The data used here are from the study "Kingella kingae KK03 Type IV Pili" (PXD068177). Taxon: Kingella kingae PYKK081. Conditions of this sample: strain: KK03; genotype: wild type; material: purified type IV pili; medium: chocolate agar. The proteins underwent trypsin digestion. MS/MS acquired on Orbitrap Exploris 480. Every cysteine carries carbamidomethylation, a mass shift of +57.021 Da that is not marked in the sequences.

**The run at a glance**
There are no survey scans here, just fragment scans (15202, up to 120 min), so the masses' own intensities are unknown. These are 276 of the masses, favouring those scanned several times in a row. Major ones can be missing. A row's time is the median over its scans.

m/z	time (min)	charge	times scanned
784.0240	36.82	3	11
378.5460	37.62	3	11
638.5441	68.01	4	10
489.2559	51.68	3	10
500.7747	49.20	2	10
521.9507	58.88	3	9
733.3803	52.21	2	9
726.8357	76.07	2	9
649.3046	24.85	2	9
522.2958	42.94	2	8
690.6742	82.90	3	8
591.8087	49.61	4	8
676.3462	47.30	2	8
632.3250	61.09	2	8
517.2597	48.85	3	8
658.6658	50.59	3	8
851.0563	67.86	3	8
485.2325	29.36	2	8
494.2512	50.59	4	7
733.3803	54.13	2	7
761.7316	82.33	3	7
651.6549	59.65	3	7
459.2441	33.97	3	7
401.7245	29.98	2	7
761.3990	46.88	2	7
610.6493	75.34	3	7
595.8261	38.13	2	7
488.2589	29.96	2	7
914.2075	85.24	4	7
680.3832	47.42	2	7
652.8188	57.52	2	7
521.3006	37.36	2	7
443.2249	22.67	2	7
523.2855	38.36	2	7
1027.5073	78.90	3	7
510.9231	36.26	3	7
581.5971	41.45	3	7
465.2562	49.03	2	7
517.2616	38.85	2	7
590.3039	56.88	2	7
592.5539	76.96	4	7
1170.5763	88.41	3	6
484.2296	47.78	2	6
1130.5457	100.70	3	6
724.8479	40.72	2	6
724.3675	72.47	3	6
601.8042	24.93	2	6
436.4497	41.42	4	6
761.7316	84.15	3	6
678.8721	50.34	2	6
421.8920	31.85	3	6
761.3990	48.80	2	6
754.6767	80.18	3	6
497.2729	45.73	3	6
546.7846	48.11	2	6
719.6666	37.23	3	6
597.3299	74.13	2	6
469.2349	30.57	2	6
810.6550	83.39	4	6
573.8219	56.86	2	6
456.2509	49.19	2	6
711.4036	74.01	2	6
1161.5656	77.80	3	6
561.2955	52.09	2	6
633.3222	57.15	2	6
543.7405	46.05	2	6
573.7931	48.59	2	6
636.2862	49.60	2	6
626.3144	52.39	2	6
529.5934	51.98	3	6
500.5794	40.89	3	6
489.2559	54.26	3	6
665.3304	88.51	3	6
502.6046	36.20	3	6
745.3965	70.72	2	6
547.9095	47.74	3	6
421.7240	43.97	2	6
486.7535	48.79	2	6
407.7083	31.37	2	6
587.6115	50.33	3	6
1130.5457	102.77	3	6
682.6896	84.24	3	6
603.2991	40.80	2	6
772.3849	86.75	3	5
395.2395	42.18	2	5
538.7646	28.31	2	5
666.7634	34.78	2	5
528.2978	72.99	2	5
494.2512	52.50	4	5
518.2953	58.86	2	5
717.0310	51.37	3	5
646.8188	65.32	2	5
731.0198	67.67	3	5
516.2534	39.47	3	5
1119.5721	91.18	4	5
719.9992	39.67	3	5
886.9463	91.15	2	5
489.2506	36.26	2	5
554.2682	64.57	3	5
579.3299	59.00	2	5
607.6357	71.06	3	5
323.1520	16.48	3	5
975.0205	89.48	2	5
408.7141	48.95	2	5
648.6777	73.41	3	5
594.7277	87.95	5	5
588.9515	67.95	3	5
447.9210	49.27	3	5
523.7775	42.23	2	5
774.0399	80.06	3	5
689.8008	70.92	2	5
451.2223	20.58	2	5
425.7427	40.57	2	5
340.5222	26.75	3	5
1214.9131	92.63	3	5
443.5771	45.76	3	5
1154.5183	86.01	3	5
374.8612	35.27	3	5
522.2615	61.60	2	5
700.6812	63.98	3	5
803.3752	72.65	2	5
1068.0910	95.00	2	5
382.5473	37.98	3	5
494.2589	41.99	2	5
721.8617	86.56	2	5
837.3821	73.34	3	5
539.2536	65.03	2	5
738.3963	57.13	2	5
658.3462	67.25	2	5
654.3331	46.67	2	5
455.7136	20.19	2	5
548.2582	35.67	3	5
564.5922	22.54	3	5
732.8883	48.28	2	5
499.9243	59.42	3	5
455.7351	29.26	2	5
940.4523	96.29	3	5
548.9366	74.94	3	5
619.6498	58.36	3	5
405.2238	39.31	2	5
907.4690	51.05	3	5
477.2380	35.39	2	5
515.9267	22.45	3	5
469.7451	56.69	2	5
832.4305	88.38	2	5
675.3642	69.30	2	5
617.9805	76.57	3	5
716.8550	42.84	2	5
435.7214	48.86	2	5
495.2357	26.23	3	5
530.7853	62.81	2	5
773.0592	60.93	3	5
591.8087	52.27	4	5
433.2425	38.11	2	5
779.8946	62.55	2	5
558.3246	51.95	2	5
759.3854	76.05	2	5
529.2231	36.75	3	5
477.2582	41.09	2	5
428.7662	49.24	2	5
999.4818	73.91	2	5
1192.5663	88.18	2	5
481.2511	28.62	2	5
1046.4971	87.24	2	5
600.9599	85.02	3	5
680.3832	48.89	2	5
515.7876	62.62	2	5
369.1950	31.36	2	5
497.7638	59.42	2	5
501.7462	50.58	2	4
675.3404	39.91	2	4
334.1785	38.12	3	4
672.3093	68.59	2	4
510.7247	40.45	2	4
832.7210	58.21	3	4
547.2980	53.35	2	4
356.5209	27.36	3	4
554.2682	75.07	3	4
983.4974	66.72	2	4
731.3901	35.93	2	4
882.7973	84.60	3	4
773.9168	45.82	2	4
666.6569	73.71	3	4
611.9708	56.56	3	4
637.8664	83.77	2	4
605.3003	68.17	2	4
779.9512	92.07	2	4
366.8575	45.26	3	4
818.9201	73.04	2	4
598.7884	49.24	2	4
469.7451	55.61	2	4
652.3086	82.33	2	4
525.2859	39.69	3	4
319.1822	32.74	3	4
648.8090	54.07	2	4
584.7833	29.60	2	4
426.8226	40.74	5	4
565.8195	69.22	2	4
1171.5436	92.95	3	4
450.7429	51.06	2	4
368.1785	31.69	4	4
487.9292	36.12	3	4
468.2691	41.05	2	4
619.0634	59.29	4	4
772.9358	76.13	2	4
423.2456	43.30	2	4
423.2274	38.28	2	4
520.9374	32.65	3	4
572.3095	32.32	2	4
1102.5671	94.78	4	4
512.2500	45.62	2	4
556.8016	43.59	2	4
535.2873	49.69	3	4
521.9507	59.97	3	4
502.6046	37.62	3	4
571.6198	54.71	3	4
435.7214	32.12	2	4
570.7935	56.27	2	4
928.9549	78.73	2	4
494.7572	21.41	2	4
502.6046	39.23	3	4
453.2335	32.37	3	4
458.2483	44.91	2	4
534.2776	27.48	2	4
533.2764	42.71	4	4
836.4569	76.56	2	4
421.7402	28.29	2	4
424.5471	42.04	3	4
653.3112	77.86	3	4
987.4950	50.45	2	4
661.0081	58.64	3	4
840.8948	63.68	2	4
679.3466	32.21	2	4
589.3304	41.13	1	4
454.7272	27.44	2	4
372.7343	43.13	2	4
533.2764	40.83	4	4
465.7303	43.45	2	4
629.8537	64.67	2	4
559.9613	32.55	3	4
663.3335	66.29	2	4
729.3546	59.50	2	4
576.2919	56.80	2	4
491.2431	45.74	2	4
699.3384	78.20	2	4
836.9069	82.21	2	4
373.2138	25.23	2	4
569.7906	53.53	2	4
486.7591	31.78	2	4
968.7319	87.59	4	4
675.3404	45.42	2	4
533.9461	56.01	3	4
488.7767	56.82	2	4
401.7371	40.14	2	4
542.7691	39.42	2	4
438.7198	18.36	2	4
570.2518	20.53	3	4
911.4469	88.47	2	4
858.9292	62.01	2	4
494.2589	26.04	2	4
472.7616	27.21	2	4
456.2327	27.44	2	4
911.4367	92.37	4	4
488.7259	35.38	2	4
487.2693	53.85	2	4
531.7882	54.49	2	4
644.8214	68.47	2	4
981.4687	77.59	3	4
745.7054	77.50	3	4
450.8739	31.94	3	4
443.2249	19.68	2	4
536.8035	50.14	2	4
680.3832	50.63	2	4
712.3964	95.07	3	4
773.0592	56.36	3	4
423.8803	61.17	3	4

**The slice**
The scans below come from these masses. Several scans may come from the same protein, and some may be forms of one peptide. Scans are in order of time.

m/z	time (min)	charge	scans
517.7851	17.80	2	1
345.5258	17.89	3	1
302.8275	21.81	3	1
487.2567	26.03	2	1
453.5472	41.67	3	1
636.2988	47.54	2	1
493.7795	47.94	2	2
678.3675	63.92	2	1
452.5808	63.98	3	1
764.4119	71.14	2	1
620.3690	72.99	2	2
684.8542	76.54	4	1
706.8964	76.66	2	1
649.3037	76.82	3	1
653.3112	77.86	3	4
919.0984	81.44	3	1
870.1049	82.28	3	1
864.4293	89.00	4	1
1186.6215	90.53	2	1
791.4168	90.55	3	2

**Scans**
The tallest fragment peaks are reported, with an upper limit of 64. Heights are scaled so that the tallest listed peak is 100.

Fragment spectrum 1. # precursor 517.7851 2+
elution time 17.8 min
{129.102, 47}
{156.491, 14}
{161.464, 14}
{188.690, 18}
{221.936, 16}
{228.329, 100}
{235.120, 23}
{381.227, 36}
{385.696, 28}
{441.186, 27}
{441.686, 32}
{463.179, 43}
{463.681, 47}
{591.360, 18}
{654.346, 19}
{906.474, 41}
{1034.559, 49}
Assignment: KADEPLPHK, 0.90
Peak labels:
mz,ion
129.102,y1-H2O
381.227,y3
591.360,y5
654.346,b6
906.474,y8
1034.559,p

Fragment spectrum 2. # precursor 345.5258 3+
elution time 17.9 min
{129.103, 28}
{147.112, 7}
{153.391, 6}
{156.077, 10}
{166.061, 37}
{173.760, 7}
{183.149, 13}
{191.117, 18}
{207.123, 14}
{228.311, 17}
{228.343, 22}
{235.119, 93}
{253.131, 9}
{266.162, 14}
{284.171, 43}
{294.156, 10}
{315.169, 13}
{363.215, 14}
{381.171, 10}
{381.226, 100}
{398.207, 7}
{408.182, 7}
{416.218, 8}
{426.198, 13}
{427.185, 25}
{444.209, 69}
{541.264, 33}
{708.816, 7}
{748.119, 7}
Assignment: KADEPLPHK, 0.99
Peak labels:
mz,ion
129.103,y1-H2O
147.112,y1
191.117,y3 2+
207.123,internal PH-CO
235.119,internal PH
266.162,y2-H2O
284.171,y2
315.169,b3
363.215,y3-H2O
381.226,y3
416.218,a4
426.198,b4-H2O
427.185,b4-NH3
444.209,b4
541.264,b5

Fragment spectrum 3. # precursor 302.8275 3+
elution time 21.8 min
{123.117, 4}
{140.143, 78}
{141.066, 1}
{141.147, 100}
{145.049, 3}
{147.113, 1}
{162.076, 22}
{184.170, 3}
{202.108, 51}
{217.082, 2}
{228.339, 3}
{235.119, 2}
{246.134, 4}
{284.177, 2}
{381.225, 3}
Compared with scan 2, the neutral mass is about 128.09 Da lighter. Recurring here: that scan's y1, y2 and y3.
Assignment: ADEPLPHK, 0.90
Peak labels:
mz,ion
147.113,y1
284.177,y2
381.225,y3

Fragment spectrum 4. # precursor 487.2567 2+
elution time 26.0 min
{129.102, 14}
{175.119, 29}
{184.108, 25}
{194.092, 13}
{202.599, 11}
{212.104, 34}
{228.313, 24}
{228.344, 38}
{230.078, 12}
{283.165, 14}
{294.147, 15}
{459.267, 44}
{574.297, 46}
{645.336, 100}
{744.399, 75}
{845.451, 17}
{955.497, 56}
Assignment: QTVADNVAR, 0.99
Peak labels:
mz,ion
175.119,y1
212.104,b2-H2O
230.078,internal DN
459.267,y4
574.297,y5
645.336,y6
744.399,y7
845.451,y8

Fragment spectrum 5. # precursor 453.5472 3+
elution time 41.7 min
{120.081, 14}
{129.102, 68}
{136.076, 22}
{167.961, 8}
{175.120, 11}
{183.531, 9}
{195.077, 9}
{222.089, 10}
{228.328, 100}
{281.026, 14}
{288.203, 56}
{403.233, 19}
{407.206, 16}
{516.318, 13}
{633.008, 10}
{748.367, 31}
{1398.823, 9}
Assignment: NPNGYCHIDIR, 0.99
Peak labels:
mz,ion
136.076,Y immonium
175.120,y1
195.077,b2-NH3
288.203,y2
403.233,y3
407.206,y6 2+
516.318,y4

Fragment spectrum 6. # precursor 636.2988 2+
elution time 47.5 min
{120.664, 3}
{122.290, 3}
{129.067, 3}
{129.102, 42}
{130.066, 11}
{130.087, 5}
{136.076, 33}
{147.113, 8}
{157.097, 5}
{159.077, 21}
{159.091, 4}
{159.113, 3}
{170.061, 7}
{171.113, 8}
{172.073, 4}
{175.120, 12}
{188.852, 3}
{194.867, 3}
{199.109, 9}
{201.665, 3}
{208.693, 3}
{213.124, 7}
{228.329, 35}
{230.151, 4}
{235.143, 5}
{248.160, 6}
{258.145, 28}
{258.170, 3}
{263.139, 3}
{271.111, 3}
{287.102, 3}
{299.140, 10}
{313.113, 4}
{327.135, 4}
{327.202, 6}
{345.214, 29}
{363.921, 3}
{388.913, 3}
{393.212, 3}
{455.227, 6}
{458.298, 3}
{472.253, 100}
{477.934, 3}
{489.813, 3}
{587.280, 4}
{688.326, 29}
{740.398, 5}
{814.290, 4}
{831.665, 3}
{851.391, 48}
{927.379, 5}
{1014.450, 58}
Assignment: TGVYYTDPAER, 0.99
Peak labels:
mz,ion
129.102,internal GV-CO
136.076,Y immonium
157.097,internal GV
159.077,b2
175.120,y1
230.151,a3
235.143,internal VY-CO
258.145,b3
263.139,internal VY
299.140,internal YY-CO
327.135,internal YY
455.227,y4-NH3
472.253,y4
587.280,y5
688.326,y6
851.391,y7
1014.450,y8

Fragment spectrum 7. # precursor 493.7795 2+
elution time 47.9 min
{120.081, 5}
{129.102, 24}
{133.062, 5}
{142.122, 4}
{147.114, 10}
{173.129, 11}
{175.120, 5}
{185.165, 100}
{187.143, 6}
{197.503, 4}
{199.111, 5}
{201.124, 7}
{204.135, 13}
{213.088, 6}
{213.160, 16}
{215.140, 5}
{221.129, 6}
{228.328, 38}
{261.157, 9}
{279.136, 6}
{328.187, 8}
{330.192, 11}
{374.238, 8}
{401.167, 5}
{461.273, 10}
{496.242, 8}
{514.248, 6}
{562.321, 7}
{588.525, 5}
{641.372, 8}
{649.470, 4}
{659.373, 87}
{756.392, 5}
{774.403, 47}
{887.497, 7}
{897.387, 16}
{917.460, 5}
Assignment: VIDPTSLNK, 0.99
Peak labels:
mz,ion
129.102,y1-H2O
147.114,y1
173.129,internal SL-CO
185.165,a2
201.124,internal SL
213.088,internal DP
213.160,b2
261.157,y2
328.187,b3
330.192,y6 2+
374.238,y3
401.167,internal DPTS
461.273,y4
562.321,y5
659.373,y6
756.392,y7-H2O
774.403,y7

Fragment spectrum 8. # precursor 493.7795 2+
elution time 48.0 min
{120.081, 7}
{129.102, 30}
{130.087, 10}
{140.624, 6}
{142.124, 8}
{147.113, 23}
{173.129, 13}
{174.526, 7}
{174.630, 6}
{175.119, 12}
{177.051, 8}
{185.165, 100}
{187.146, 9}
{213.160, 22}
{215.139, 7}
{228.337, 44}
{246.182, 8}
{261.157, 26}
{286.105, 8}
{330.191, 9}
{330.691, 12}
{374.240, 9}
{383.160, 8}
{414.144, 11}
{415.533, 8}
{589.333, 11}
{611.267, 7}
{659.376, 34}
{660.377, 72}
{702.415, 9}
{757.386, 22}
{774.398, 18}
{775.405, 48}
The same precursor as scan 7 and at about the same time. Recurring here: that scan's b2, y1, y2, y3, y6, y6 2+ and y7.
Assignment: VIDPTSLNK, 0.99
Peak labels:
mz,ion
129.102,y1-H2O
130.087,y1-NH3
147.113,y1
185.165,a2
213.160,b2
261.157,y2
330.191,y6 2+
374.240,y3
659.376,y6
757.386,y7-NH3
774.398,y7

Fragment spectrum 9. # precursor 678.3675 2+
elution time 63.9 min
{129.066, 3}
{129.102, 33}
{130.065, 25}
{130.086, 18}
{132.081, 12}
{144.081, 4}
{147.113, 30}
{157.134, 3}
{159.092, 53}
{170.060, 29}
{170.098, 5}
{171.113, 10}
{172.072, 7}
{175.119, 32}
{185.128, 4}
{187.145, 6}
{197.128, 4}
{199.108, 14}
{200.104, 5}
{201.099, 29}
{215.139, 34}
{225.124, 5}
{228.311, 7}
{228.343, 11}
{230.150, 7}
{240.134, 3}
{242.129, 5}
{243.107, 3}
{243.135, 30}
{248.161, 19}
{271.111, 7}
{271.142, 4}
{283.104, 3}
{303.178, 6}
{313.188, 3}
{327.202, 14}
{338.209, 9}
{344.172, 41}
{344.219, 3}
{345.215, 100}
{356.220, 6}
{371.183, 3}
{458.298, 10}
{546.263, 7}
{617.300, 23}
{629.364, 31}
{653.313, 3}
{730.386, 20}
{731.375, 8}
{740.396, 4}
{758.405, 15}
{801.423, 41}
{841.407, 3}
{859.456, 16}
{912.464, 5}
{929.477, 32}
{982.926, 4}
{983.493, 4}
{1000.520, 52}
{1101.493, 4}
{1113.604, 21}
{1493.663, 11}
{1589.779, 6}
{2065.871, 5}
Assignment: EIIAQALANEQR, 0.99
Peak labels:
mz,ion
175.119,y1
215.139,a2
225.124,b2-H2O
243.135,b2
271.142,internal AQA
303.178,y2
313.188,internal IAQ
338.209,b3-H2O
356.220,b3
546.263,y4
617.300,y5
730.386,y6
801.423,y7
912.464,y8-NH3
929.477,y8
983.493,y9-NH3
1000.520,y9
1113.604,y10

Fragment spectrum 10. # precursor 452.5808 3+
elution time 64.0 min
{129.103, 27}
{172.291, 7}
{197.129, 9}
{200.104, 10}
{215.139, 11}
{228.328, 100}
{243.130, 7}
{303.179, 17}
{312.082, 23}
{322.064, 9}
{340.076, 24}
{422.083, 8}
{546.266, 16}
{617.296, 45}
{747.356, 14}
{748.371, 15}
The same neutral mass as scan 9, in a different charge state and at about the same time. Recurring here: that scan's b2, y2, y4 and y5.
Assignment: EIIAQALANEQR, 0.90
Peak labels:
mz,ion
215.139,a2
243.130,b2
303.179,y2
546.266,y4
617.296,y5

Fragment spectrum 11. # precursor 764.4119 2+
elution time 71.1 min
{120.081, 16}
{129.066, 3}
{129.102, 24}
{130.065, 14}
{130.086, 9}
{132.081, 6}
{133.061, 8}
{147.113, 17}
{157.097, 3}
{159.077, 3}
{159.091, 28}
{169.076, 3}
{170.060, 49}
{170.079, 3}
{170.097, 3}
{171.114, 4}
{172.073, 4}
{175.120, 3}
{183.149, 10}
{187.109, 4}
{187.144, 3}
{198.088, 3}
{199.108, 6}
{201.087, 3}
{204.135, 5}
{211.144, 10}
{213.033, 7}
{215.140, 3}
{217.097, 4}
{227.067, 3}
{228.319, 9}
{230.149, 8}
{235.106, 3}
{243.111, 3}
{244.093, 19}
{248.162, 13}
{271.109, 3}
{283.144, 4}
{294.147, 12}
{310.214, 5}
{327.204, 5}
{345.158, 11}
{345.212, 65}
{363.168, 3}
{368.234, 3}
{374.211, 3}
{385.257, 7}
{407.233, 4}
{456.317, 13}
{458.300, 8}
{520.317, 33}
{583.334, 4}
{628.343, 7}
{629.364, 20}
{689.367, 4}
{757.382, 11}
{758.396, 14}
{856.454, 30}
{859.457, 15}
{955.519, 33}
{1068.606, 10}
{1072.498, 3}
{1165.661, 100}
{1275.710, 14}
Assignment: FSQPIVVENEPLR, 0.99
Peak labels:
mz,ion
120.081,F immonium
175.120,y1
217.097,b2-H2O
235.106,b2
310.214,internal PIV
345.158,b3-H2O
363.168,b3
368.234,y3-NH3
385.257,y3
583.334,y10 2+
628.343,y5
757.382,y6
856.454,y7
955.519,y8
1068.606,y9
1165.661,y10
1275.710,y11-H2O

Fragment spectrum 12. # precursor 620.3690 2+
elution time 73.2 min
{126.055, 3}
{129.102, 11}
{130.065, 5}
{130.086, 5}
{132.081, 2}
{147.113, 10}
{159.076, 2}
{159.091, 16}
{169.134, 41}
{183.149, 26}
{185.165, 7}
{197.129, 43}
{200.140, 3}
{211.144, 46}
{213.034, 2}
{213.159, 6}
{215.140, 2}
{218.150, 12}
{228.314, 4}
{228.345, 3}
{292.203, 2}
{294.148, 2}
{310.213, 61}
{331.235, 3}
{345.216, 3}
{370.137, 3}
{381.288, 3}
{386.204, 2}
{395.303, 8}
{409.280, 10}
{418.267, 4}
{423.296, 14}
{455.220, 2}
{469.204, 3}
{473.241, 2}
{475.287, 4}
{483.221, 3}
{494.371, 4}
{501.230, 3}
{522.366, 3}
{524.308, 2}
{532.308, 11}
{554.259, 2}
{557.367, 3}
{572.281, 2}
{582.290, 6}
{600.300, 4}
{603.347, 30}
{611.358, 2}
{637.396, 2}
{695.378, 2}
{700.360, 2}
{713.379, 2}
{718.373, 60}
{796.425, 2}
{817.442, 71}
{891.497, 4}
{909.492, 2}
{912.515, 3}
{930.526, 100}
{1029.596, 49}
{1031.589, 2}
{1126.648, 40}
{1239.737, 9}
Assignment: LPVLVDAGGSIAK, 0.99
Peak labels:
mz,ion
129.102,y1-H2O
130.086,y1-NH3
147.113,y1
169.134,internal PV-CO
183.149,a2
185.165,internal VL-CO
197.129,internal PV
200.140,y2-H2O
211.144,b2
213.159,internal VL
218.150,y2
292.203,b3-H2O
310.213,b3
331.235,y3
395.303,a4
409.280,internal PVLV
418.267,y4
423.296,b4
475.287,y5
494.371,a5
522.366,b5
524.308,internal PVLVD
532.308,y6
603.347,y7
611.358,p-H2O 2+
637.396,b6
700.360,y8-H2O
718.373,y8
817.442,y9
891.497,b10-H2O
912.515,y10-H2O
930.526,y10
1029.596,y11
1126.648,y12
1239.737,p

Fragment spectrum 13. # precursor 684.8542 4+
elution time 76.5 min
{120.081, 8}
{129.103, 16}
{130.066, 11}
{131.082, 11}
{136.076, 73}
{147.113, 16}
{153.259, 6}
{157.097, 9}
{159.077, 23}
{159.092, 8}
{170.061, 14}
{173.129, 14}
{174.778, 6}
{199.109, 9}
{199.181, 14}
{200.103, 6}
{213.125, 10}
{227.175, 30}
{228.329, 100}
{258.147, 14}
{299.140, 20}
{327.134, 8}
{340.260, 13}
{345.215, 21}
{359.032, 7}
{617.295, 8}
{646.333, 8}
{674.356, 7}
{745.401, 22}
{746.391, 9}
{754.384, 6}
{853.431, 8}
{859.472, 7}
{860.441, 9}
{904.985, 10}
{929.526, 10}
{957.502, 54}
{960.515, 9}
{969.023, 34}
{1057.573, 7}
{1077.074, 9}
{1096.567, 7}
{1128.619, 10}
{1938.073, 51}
Assignment: TGVYYTDPAEREIIAQALANEQRK, 0.90
Peak labels:
mz,ion
129.103,y1-H2O
131.082,a2
136.076,Y immonium
147.113,y1
159.077,b2
258.147,b3
674.356,y5
745.401,y6
929.526,y8
960.515,y17-NH3 2+
969.023,y17 2+
1057.573,y9
1077.074,y19 2+
1128.619,y10

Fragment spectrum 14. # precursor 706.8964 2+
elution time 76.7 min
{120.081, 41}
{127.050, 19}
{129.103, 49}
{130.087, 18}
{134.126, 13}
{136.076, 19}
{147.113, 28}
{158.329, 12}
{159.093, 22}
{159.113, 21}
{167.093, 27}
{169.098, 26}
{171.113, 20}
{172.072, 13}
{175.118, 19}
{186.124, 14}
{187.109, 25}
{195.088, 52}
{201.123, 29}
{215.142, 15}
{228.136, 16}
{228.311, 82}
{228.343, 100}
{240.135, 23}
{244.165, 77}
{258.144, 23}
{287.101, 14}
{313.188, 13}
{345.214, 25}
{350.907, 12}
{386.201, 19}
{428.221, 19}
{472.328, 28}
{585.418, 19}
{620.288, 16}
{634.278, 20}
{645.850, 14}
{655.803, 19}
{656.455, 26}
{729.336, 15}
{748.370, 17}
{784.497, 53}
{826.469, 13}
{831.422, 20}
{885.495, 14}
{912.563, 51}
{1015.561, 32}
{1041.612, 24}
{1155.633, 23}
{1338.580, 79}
Assignment: GSLNEQQALALIR, 0.99
Peak labels:
mz,ion
127.050,b2-H2O
175.118,y1
240.135,b3-H2O
258.144,b3
313.188,internal QAL
472.328,y4
585.418,y5
656.455,y6
784.497,y7
912.563,y8
1041.612,y9
1155.633,y10

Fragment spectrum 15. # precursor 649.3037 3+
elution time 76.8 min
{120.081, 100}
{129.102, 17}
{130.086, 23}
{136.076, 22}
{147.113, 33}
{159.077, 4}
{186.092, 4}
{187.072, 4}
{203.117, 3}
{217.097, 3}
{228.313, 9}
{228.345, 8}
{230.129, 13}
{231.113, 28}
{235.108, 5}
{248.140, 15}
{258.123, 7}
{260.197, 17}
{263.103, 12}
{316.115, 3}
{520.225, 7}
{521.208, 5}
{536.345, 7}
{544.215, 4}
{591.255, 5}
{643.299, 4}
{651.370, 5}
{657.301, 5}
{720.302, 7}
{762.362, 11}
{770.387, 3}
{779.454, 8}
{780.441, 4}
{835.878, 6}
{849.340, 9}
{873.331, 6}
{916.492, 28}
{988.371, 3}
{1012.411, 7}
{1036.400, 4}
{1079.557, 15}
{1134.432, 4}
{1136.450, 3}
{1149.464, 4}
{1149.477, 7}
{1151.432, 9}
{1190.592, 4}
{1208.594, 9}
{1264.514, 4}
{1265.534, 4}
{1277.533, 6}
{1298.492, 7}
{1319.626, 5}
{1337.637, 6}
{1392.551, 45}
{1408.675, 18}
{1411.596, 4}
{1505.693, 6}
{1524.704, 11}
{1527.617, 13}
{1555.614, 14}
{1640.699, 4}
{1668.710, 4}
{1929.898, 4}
Assignment: QFFDAEEYHQDYLIK, 0.99
Peak labels:
mz,ion
120.081,F immonium
129.102,y1-H2O
130.086,y1-NH3
136.076,Y immonium
147.113,y1
159.077,internal DA-CO
187.072,internal DA
235.108,internal FD-CO
248.140,a2
258.123,b2-H2O
260.197,y2
263.103,internal FD
316.115,internal DAE
520.225,b4-H2O
521.208,b4-NH3
536.345,y4
544.215,internal YHQD
591.255,b5-H2O
643.299,p-H2O 3+
651.370,y5
720.302,b6-H2O
762.362,y12 2+
849.340,b7-H2O
916.492,y7
1012.411,b8-H2O
1079.557,y8
1149.464,b9-H2O
1190.592,y9-H2O
1208.594,y9
1277.533,b10-H2O
1319.626,y10-H2O
1337.637,y10
1392.551,b11-H2O
1408.675,y11
1505.693,y12-H2O
1555.614,b12-H2O
1668.710,b13-H2O

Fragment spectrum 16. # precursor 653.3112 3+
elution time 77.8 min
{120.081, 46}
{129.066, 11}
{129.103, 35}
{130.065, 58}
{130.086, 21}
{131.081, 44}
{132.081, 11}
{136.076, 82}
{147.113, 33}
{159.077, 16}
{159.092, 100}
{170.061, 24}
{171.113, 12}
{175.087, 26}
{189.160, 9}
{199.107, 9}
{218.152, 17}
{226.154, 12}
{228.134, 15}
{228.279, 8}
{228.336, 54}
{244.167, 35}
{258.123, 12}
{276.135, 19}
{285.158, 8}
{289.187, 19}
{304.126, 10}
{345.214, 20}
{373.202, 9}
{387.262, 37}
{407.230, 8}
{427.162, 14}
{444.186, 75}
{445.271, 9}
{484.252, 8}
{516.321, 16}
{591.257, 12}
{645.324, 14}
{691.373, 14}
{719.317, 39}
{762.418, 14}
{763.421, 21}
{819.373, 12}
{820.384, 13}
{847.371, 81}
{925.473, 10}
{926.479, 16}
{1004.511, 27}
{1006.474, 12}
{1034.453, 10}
Assignment: RDGDFQQWYAGLNYPK, 0.99
Peak labels:
mz,ion
120.081,F immonium
129.066,internal AG
129.103,y1-H2O
130.086,y1-NH3
136.076,Y immonium
147.113,y1
159.092,W immonium
171.113,internal GL
226.154,y2-H2O
228.134,internal LN
244.167,y2
276.135,internal FQ
285.158,internal GLN
373.202,y7-NH3 2+
407.230,y3
427.162,b4-NH3
444.186,b4
591.257,b5
691.373,y6
719.317,b6
762.418,y7
819.373,a7
820.384,a7 iso1
847.371,b7
925.473,y8

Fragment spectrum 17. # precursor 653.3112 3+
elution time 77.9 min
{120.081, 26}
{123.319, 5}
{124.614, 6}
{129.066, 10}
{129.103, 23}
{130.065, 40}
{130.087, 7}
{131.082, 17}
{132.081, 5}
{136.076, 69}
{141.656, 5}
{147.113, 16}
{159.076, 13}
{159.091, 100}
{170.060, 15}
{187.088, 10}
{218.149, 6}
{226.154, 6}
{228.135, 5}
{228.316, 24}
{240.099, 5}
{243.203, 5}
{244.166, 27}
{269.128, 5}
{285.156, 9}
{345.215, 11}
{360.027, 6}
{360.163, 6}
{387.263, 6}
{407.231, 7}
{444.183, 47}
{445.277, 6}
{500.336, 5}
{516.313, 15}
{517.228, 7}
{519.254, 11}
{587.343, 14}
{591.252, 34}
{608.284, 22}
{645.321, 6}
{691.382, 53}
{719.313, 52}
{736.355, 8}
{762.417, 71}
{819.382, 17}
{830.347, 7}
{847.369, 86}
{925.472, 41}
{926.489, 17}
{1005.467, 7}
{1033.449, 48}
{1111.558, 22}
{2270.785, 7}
The same precursor as scan 16 and at about the same time. Shared peaks include that scan's b6, b7, y1, y2, y3, y6, y7 and y8.
Assignment: RDGDFQQWYAGLNYPK, 0.99
Peak labels:
mz,ion
120.081,F immonium
129.066,internal AG
129.103,y1-H2O
130.087,y1-NH3
136.076,Y immonium
147.113,y1
159.091,W immonium
226.154,y2-H2O
228.135,internal LN
244.166,y2
285.156,internal GLN
360.163,b6 2+
407.231,y3
444.183,b4
517.228,b8 2+
591.252,b5
691.382,y6
719.313,b6
762.417,y7
830.347,b7-NH3
847.369,b7
925.472,y8
1033.449,b8
1111.558,y9

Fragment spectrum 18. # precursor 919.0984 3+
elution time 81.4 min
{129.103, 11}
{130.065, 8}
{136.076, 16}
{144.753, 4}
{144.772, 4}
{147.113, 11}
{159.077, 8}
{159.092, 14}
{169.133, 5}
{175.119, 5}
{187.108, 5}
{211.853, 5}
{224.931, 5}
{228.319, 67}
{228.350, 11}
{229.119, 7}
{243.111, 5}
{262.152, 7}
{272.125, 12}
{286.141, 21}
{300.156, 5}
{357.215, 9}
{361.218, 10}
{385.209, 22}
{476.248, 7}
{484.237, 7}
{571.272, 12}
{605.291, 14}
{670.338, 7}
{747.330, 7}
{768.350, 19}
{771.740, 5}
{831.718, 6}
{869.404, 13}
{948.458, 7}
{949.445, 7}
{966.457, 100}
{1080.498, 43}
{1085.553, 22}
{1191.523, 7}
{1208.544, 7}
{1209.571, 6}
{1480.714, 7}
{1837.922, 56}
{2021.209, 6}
Assignment: IDGVIDAVSGYANGNTQNPTYEDVSR, 0.99
Peak labels:
mz,ion
136.076,Y immonium
175.119,y1
187.108,internal VS
229.119,b2
243.111,internal QN
262.152,y2
272.125,internal DGV
286.141,b3
300.156,internal IDA
357.215,a4
361.218,y3
385.209,b4
476.248,y4
605.291,y5
768.350,y6
869.404,y7
966.457,y8
1080.498,y9
1191.523,y10-NH3

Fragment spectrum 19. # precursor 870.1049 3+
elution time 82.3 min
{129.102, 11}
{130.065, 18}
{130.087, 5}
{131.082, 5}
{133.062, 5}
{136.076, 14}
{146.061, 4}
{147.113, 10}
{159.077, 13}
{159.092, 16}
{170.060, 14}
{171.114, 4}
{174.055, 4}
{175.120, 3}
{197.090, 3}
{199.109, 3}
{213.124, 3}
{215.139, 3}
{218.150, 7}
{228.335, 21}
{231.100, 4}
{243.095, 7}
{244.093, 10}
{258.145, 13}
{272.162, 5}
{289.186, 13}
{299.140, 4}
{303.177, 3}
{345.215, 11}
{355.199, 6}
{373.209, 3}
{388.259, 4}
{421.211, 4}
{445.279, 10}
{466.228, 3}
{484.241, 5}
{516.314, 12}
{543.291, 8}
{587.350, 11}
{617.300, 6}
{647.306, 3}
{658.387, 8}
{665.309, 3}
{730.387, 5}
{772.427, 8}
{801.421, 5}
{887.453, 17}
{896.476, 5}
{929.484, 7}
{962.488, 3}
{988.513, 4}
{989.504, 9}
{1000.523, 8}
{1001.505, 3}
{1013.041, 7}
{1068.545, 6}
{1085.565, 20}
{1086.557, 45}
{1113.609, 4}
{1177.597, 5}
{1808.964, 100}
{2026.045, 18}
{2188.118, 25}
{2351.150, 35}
Compared with scan 13, this peptide measures about 128.09 Da lighter. Shared peaks include scan 13's b2 and b3. Shifted by that mass, divided by the ion's charge: scan 13's y6 to 617.300 (y5 here), y8 to 801.421 (y7 here), y9 to 929.484 (y8 here), y10 to 1000.523 (y9 here), y19 2+ to 1013.041 (y18 2+ here).
Assignment: TGVYYTDPAEREIIAQALANEQR, 0.99
Peak labels:
mz,ion
131.082,a2
136.076,Y immonium
159.077,b2
175.120,y1
244.093,internal NE
258.145,b3
303.177,y2
421.211,b4
617.300,y5
730.387,y6
801.421,y7
896.476,y16-NH3 2+
929.484,y8
962.488,y17 2+
1000.523,y9
1013.041,y18 2+
1085.565,y19-H2O 2+
1113.609,y10
1808.964,y16
2188.118,y19
2351.150,y20

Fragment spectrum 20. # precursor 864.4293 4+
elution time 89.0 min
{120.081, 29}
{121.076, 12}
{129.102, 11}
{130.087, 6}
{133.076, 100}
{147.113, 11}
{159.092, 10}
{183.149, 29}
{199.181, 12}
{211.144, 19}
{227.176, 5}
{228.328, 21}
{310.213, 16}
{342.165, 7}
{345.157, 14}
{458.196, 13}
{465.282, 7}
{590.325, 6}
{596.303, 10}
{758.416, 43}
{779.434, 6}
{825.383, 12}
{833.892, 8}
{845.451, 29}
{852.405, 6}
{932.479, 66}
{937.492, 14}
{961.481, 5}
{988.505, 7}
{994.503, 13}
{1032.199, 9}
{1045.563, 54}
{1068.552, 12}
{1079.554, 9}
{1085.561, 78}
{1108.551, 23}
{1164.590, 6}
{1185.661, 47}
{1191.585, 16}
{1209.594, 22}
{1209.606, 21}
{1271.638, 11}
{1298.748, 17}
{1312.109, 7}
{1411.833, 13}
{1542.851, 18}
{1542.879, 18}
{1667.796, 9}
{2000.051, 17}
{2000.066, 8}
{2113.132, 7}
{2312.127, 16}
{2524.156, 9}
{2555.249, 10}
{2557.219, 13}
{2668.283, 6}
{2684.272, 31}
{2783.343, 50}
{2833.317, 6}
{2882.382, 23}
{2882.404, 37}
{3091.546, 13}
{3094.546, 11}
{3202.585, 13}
Against scan 11, this peptide measures about 1926.88 Da heavier. Moved by the same mass: that scan's y3 to 2312.127 (y18 here), y5 to 2555.249 (y20 here), y6 to 2684.272 (y21 here), y7 to 2783.343 (y22 here), y8 to 2882.404 (y23 here).
Assignment: FSQPIVVENEPLRQFFDAEEYHQDYLIK, 0.90
Peak labels:
mz,ion
120.081,F immonium
129.102,y1-H2O
130.087,y1-NH3
147.113,y1
310.213,internal PIV
345.157,b3-H2O
779.434,y6
852.405,y20 3+
961.481,y23 3+
1079.554,y8
1191.585,y9-NH3
2312.127,y18
2555.249,y20
2684.272,y21
2783.343,y22
2882.404,y23
3202.585,y26-H2O

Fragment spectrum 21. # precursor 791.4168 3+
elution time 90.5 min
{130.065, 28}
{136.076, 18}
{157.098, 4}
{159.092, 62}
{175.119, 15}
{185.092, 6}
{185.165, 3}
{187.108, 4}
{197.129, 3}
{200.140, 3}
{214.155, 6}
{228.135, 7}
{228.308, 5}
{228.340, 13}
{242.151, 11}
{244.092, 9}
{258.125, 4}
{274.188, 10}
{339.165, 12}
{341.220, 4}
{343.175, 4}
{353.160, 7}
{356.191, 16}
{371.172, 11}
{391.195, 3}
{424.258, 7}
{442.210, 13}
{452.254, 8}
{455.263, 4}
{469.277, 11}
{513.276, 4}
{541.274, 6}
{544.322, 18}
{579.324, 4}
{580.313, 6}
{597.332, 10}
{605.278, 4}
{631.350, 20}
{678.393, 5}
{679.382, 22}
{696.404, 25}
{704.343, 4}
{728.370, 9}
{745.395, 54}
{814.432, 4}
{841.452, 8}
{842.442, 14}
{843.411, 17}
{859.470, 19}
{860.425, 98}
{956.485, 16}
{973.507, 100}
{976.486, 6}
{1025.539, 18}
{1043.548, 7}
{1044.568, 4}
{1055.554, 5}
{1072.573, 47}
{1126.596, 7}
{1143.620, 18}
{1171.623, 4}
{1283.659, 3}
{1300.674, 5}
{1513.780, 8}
Assignment: QLNIQVYPSWAVLDNSGNVVR, 0.99
Peak labels:
mz,ion
136.076,Y immonium
157.098,internal PS-CO
159.092,W immonium
175.119,y1
185.092,internal PS
200.140,internal LN-CO
214.155,a2
228.135,internal LN
242.151,b2
258.125,internal WA
274.188,y2
339.165,b3-NH3
341.220,internal LNI
353.160,internal PSW-H2O
356.191,b3
371.172,internal PSW
391.195,internal QVY
442.210,internal PSWA
452.254,b4-NH3
455.263,internal NIQV
469.277,b4
541.274,internal PSWAV
544.322,y5
579.324,b5-H2O
580.313,b5-NH3
597.332,b5
631.350,y6
678.393,b6-H2O
679.382,b6-NH3
696.404,b6
728.370,y7-NH3
745.395,y7
841.452,b7-H2O
842.442,b7-NH3
859.470,b7
860.425,y8
956.485,y9-NH3
973.507,y9
1025.539,b9-H2O
1043.548,b9
1055.554,y10-NH3
1072.573,y10
1126.596,y11-NH3
1143.620,y11
1283.659,b11-NH3
1300.674,b11
1513.780,y14

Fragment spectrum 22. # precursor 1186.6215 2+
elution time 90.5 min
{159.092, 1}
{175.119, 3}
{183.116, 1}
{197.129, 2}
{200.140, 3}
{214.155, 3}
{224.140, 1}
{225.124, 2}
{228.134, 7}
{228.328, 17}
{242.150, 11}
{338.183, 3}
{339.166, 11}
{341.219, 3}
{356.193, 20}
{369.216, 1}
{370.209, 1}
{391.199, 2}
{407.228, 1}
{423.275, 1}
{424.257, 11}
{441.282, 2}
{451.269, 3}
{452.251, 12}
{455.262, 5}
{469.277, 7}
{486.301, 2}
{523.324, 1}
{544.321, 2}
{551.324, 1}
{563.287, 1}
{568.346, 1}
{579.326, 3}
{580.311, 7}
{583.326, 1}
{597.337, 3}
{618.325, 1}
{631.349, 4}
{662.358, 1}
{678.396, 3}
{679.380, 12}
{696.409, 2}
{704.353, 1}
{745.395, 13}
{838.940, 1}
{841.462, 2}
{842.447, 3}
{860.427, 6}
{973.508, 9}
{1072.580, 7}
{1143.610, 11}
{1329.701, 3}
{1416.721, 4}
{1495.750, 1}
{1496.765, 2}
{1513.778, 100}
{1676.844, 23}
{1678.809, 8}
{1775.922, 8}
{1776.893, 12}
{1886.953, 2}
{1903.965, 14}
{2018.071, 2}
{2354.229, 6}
The same neutral mass as scan 21, at another charge and at about the same time. Recurring here: that scan's y5, y6, y7, y8, y9, y10, y11 and y14.
Assignment: QLNIQVYPSWAVLDNSGNVVR, 0.99
Peak labels:
mz,ion
159.092,W immonium
175.119,y1
200.140,internal LN-CO
214.155,a2
224.140,b2-H2O
225.124,b2-NH3
228.134,internal LN
242.150,b2
338.183,b3-H2O
339.166,b3-NH3
341.219,internal LNI
356.193,b3
370.209,internal GNVV
391.199,internal QVY
441.282,a4
451.269,b4-H2O
452.251,b4-NH3
455.262,internal NIQV
469.277,b4
544.321,y5
579.326,b5-H2O
580.311,b5-NH3
597.337,b5
631.349,y6
678.396,b6-H2O
679.380,b6-NH3
696.409,b6
745.395,y7
841.462,b7-H2O
842.447,b7-NH3
860.427,y8
973.508,y9
1072.580,y10
1143.610,y11
1329.701,y12
1416.721,y13
1495.750,y14-H2O
1496.765,y14-NH3
1513.778,y14
1676.844,y15
1775.922,y16
1886.953,y17-NH3
1903.965,y17

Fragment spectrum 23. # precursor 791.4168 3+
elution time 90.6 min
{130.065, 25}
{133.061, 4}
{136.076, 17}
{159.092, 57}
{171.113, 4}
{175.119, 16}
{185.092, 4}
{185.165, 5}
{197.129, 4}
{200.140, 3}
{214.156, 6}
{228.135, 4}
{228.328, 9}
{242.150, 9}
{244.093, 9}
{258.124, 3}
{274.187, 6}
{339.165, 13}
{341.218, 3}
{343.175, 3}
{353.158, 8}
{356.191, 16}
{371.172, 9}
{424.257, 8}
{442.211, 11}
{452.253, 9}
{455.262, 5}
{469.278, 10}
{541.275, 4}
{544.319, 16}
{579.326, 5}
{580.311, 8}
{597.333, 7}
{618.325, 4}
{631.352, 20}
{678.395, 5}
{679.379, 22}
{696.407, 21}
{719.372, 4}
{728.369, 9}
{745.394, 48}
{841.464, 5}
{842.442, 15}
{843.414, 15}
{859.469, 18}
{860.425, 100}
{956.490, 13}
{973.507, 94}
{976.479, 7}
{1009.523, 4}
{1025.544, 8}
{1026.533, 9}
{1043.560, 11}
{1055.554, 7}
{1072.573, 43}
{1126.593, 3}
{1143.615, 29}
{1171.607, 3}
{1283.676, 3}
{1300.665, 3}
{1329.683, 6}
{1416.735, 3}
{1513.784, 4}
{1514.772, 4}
The same precursor as scan 21 and at about the same time. The peaks in common include that scan's y5, y6, y7, y8, y9, y10, y11 and y14.
Assignment: QLNIQVYPSWAVLDNSGNVVR, 0.99
Peak labels:
mz,ion
136.076,Y immonium
159.092,W immonium
171.113,internal AV
175.119,y1
185.092,internal PS
200.140,internal LN-CO
214.156,a2
228.135,internal LN
242.150,b2
258.124,internal WA
274.187,y2
339.165,b3-NH3
341.218,internal LNI
353.158,internal PSW-H2O
356.191,b3
371.172,internal PSW
442.211,internal PSWA
452.253,b4-NH3
455.262,internal NIQV
469.278,b4
541.275,internal PSWAV
544.319,y5
579.326,b5-H2O
580.311,b5-NH3
597.333,b5
631.352,y6
678.395,b6-H2O
679.379,b6-NH3
696.407,b6
728.369,y7-NH3
745.394,y7
841.464,b7-H2O
842.442,b7-NH3
859.469,b7
860.425,y8
956.490,y9-NH3
973.507,y9
1025.544,b9-H2O
1026.533,b9-NH3
1043.560,b9
1055.554,y10-NH3
1072.573,y10
1126.593,y11-NH3
1143.615,y11
1300.665,b11
1329.683,y12
1416.735,y13
1513.784,y14

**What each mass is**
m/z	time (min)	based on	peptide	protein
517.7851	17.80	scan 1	KADEPLPHK	msrAB
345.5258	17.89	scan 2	KADEPLPHK	msrAB
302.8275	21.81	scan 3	ADEPLPHK	msrAB
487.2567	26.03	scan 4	QTVADNVAR	msrAB
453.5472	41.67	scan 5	NPNGYCHIDIR	msrAB
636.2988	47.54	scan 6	TGVYYTDPAER	msrAB
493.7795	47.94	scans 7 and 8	VIDPTSLNK	msrAB
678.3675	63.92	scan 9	EIIAQALANEQR	msrAB
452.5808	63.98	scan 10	EIIAQALANEQR	msrAB
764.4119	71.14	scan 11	FSQPIVVENEPLR	msrAB
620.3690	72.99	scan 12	LPVLVDAGGSIAK	msrAB
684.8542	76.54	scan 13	TGVYYTDPAEREIIAQALANEQRK	msrAB
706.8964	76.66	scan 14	GSLNEQQALALIR	msrAB
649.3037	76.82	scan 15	QFFDAEEYHQDYLIK	msrAB
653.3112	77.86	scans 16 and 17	RDGDFQQWYAGLNYPK	msrAB
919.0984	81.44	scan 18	IDGVIDAVSGYANGNTQNPTYEDVSR	msrAB
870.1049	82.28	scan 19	TGVYYTDPAEREIIAQALANEQR	msrAB
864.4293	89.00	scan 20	FSQPIVVENEPLRQFFDAEEYHQDYLIK	msrAB
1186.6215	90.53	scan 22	QLNIQVYPSWAVLDNSGNVVR	msrAB
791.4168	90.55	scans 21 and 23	QLNIQVYPSWAVLDNSGNVVR	msrAB

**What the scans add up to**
- Scans 1, 2, 3, 4, 5, 6, 7, 8, 9, 10, 11, 12, 13, 14, 15, 16, 17, 18, 19, 20, 21, 22 and 23: 17 peptides of Multifunctional fusion protein (msrAB, A0AAX2IZY8). These scans cover residues 36-44, 109-158, 162-174, 221-246, 276-284 and 295-366 of its 524 residues.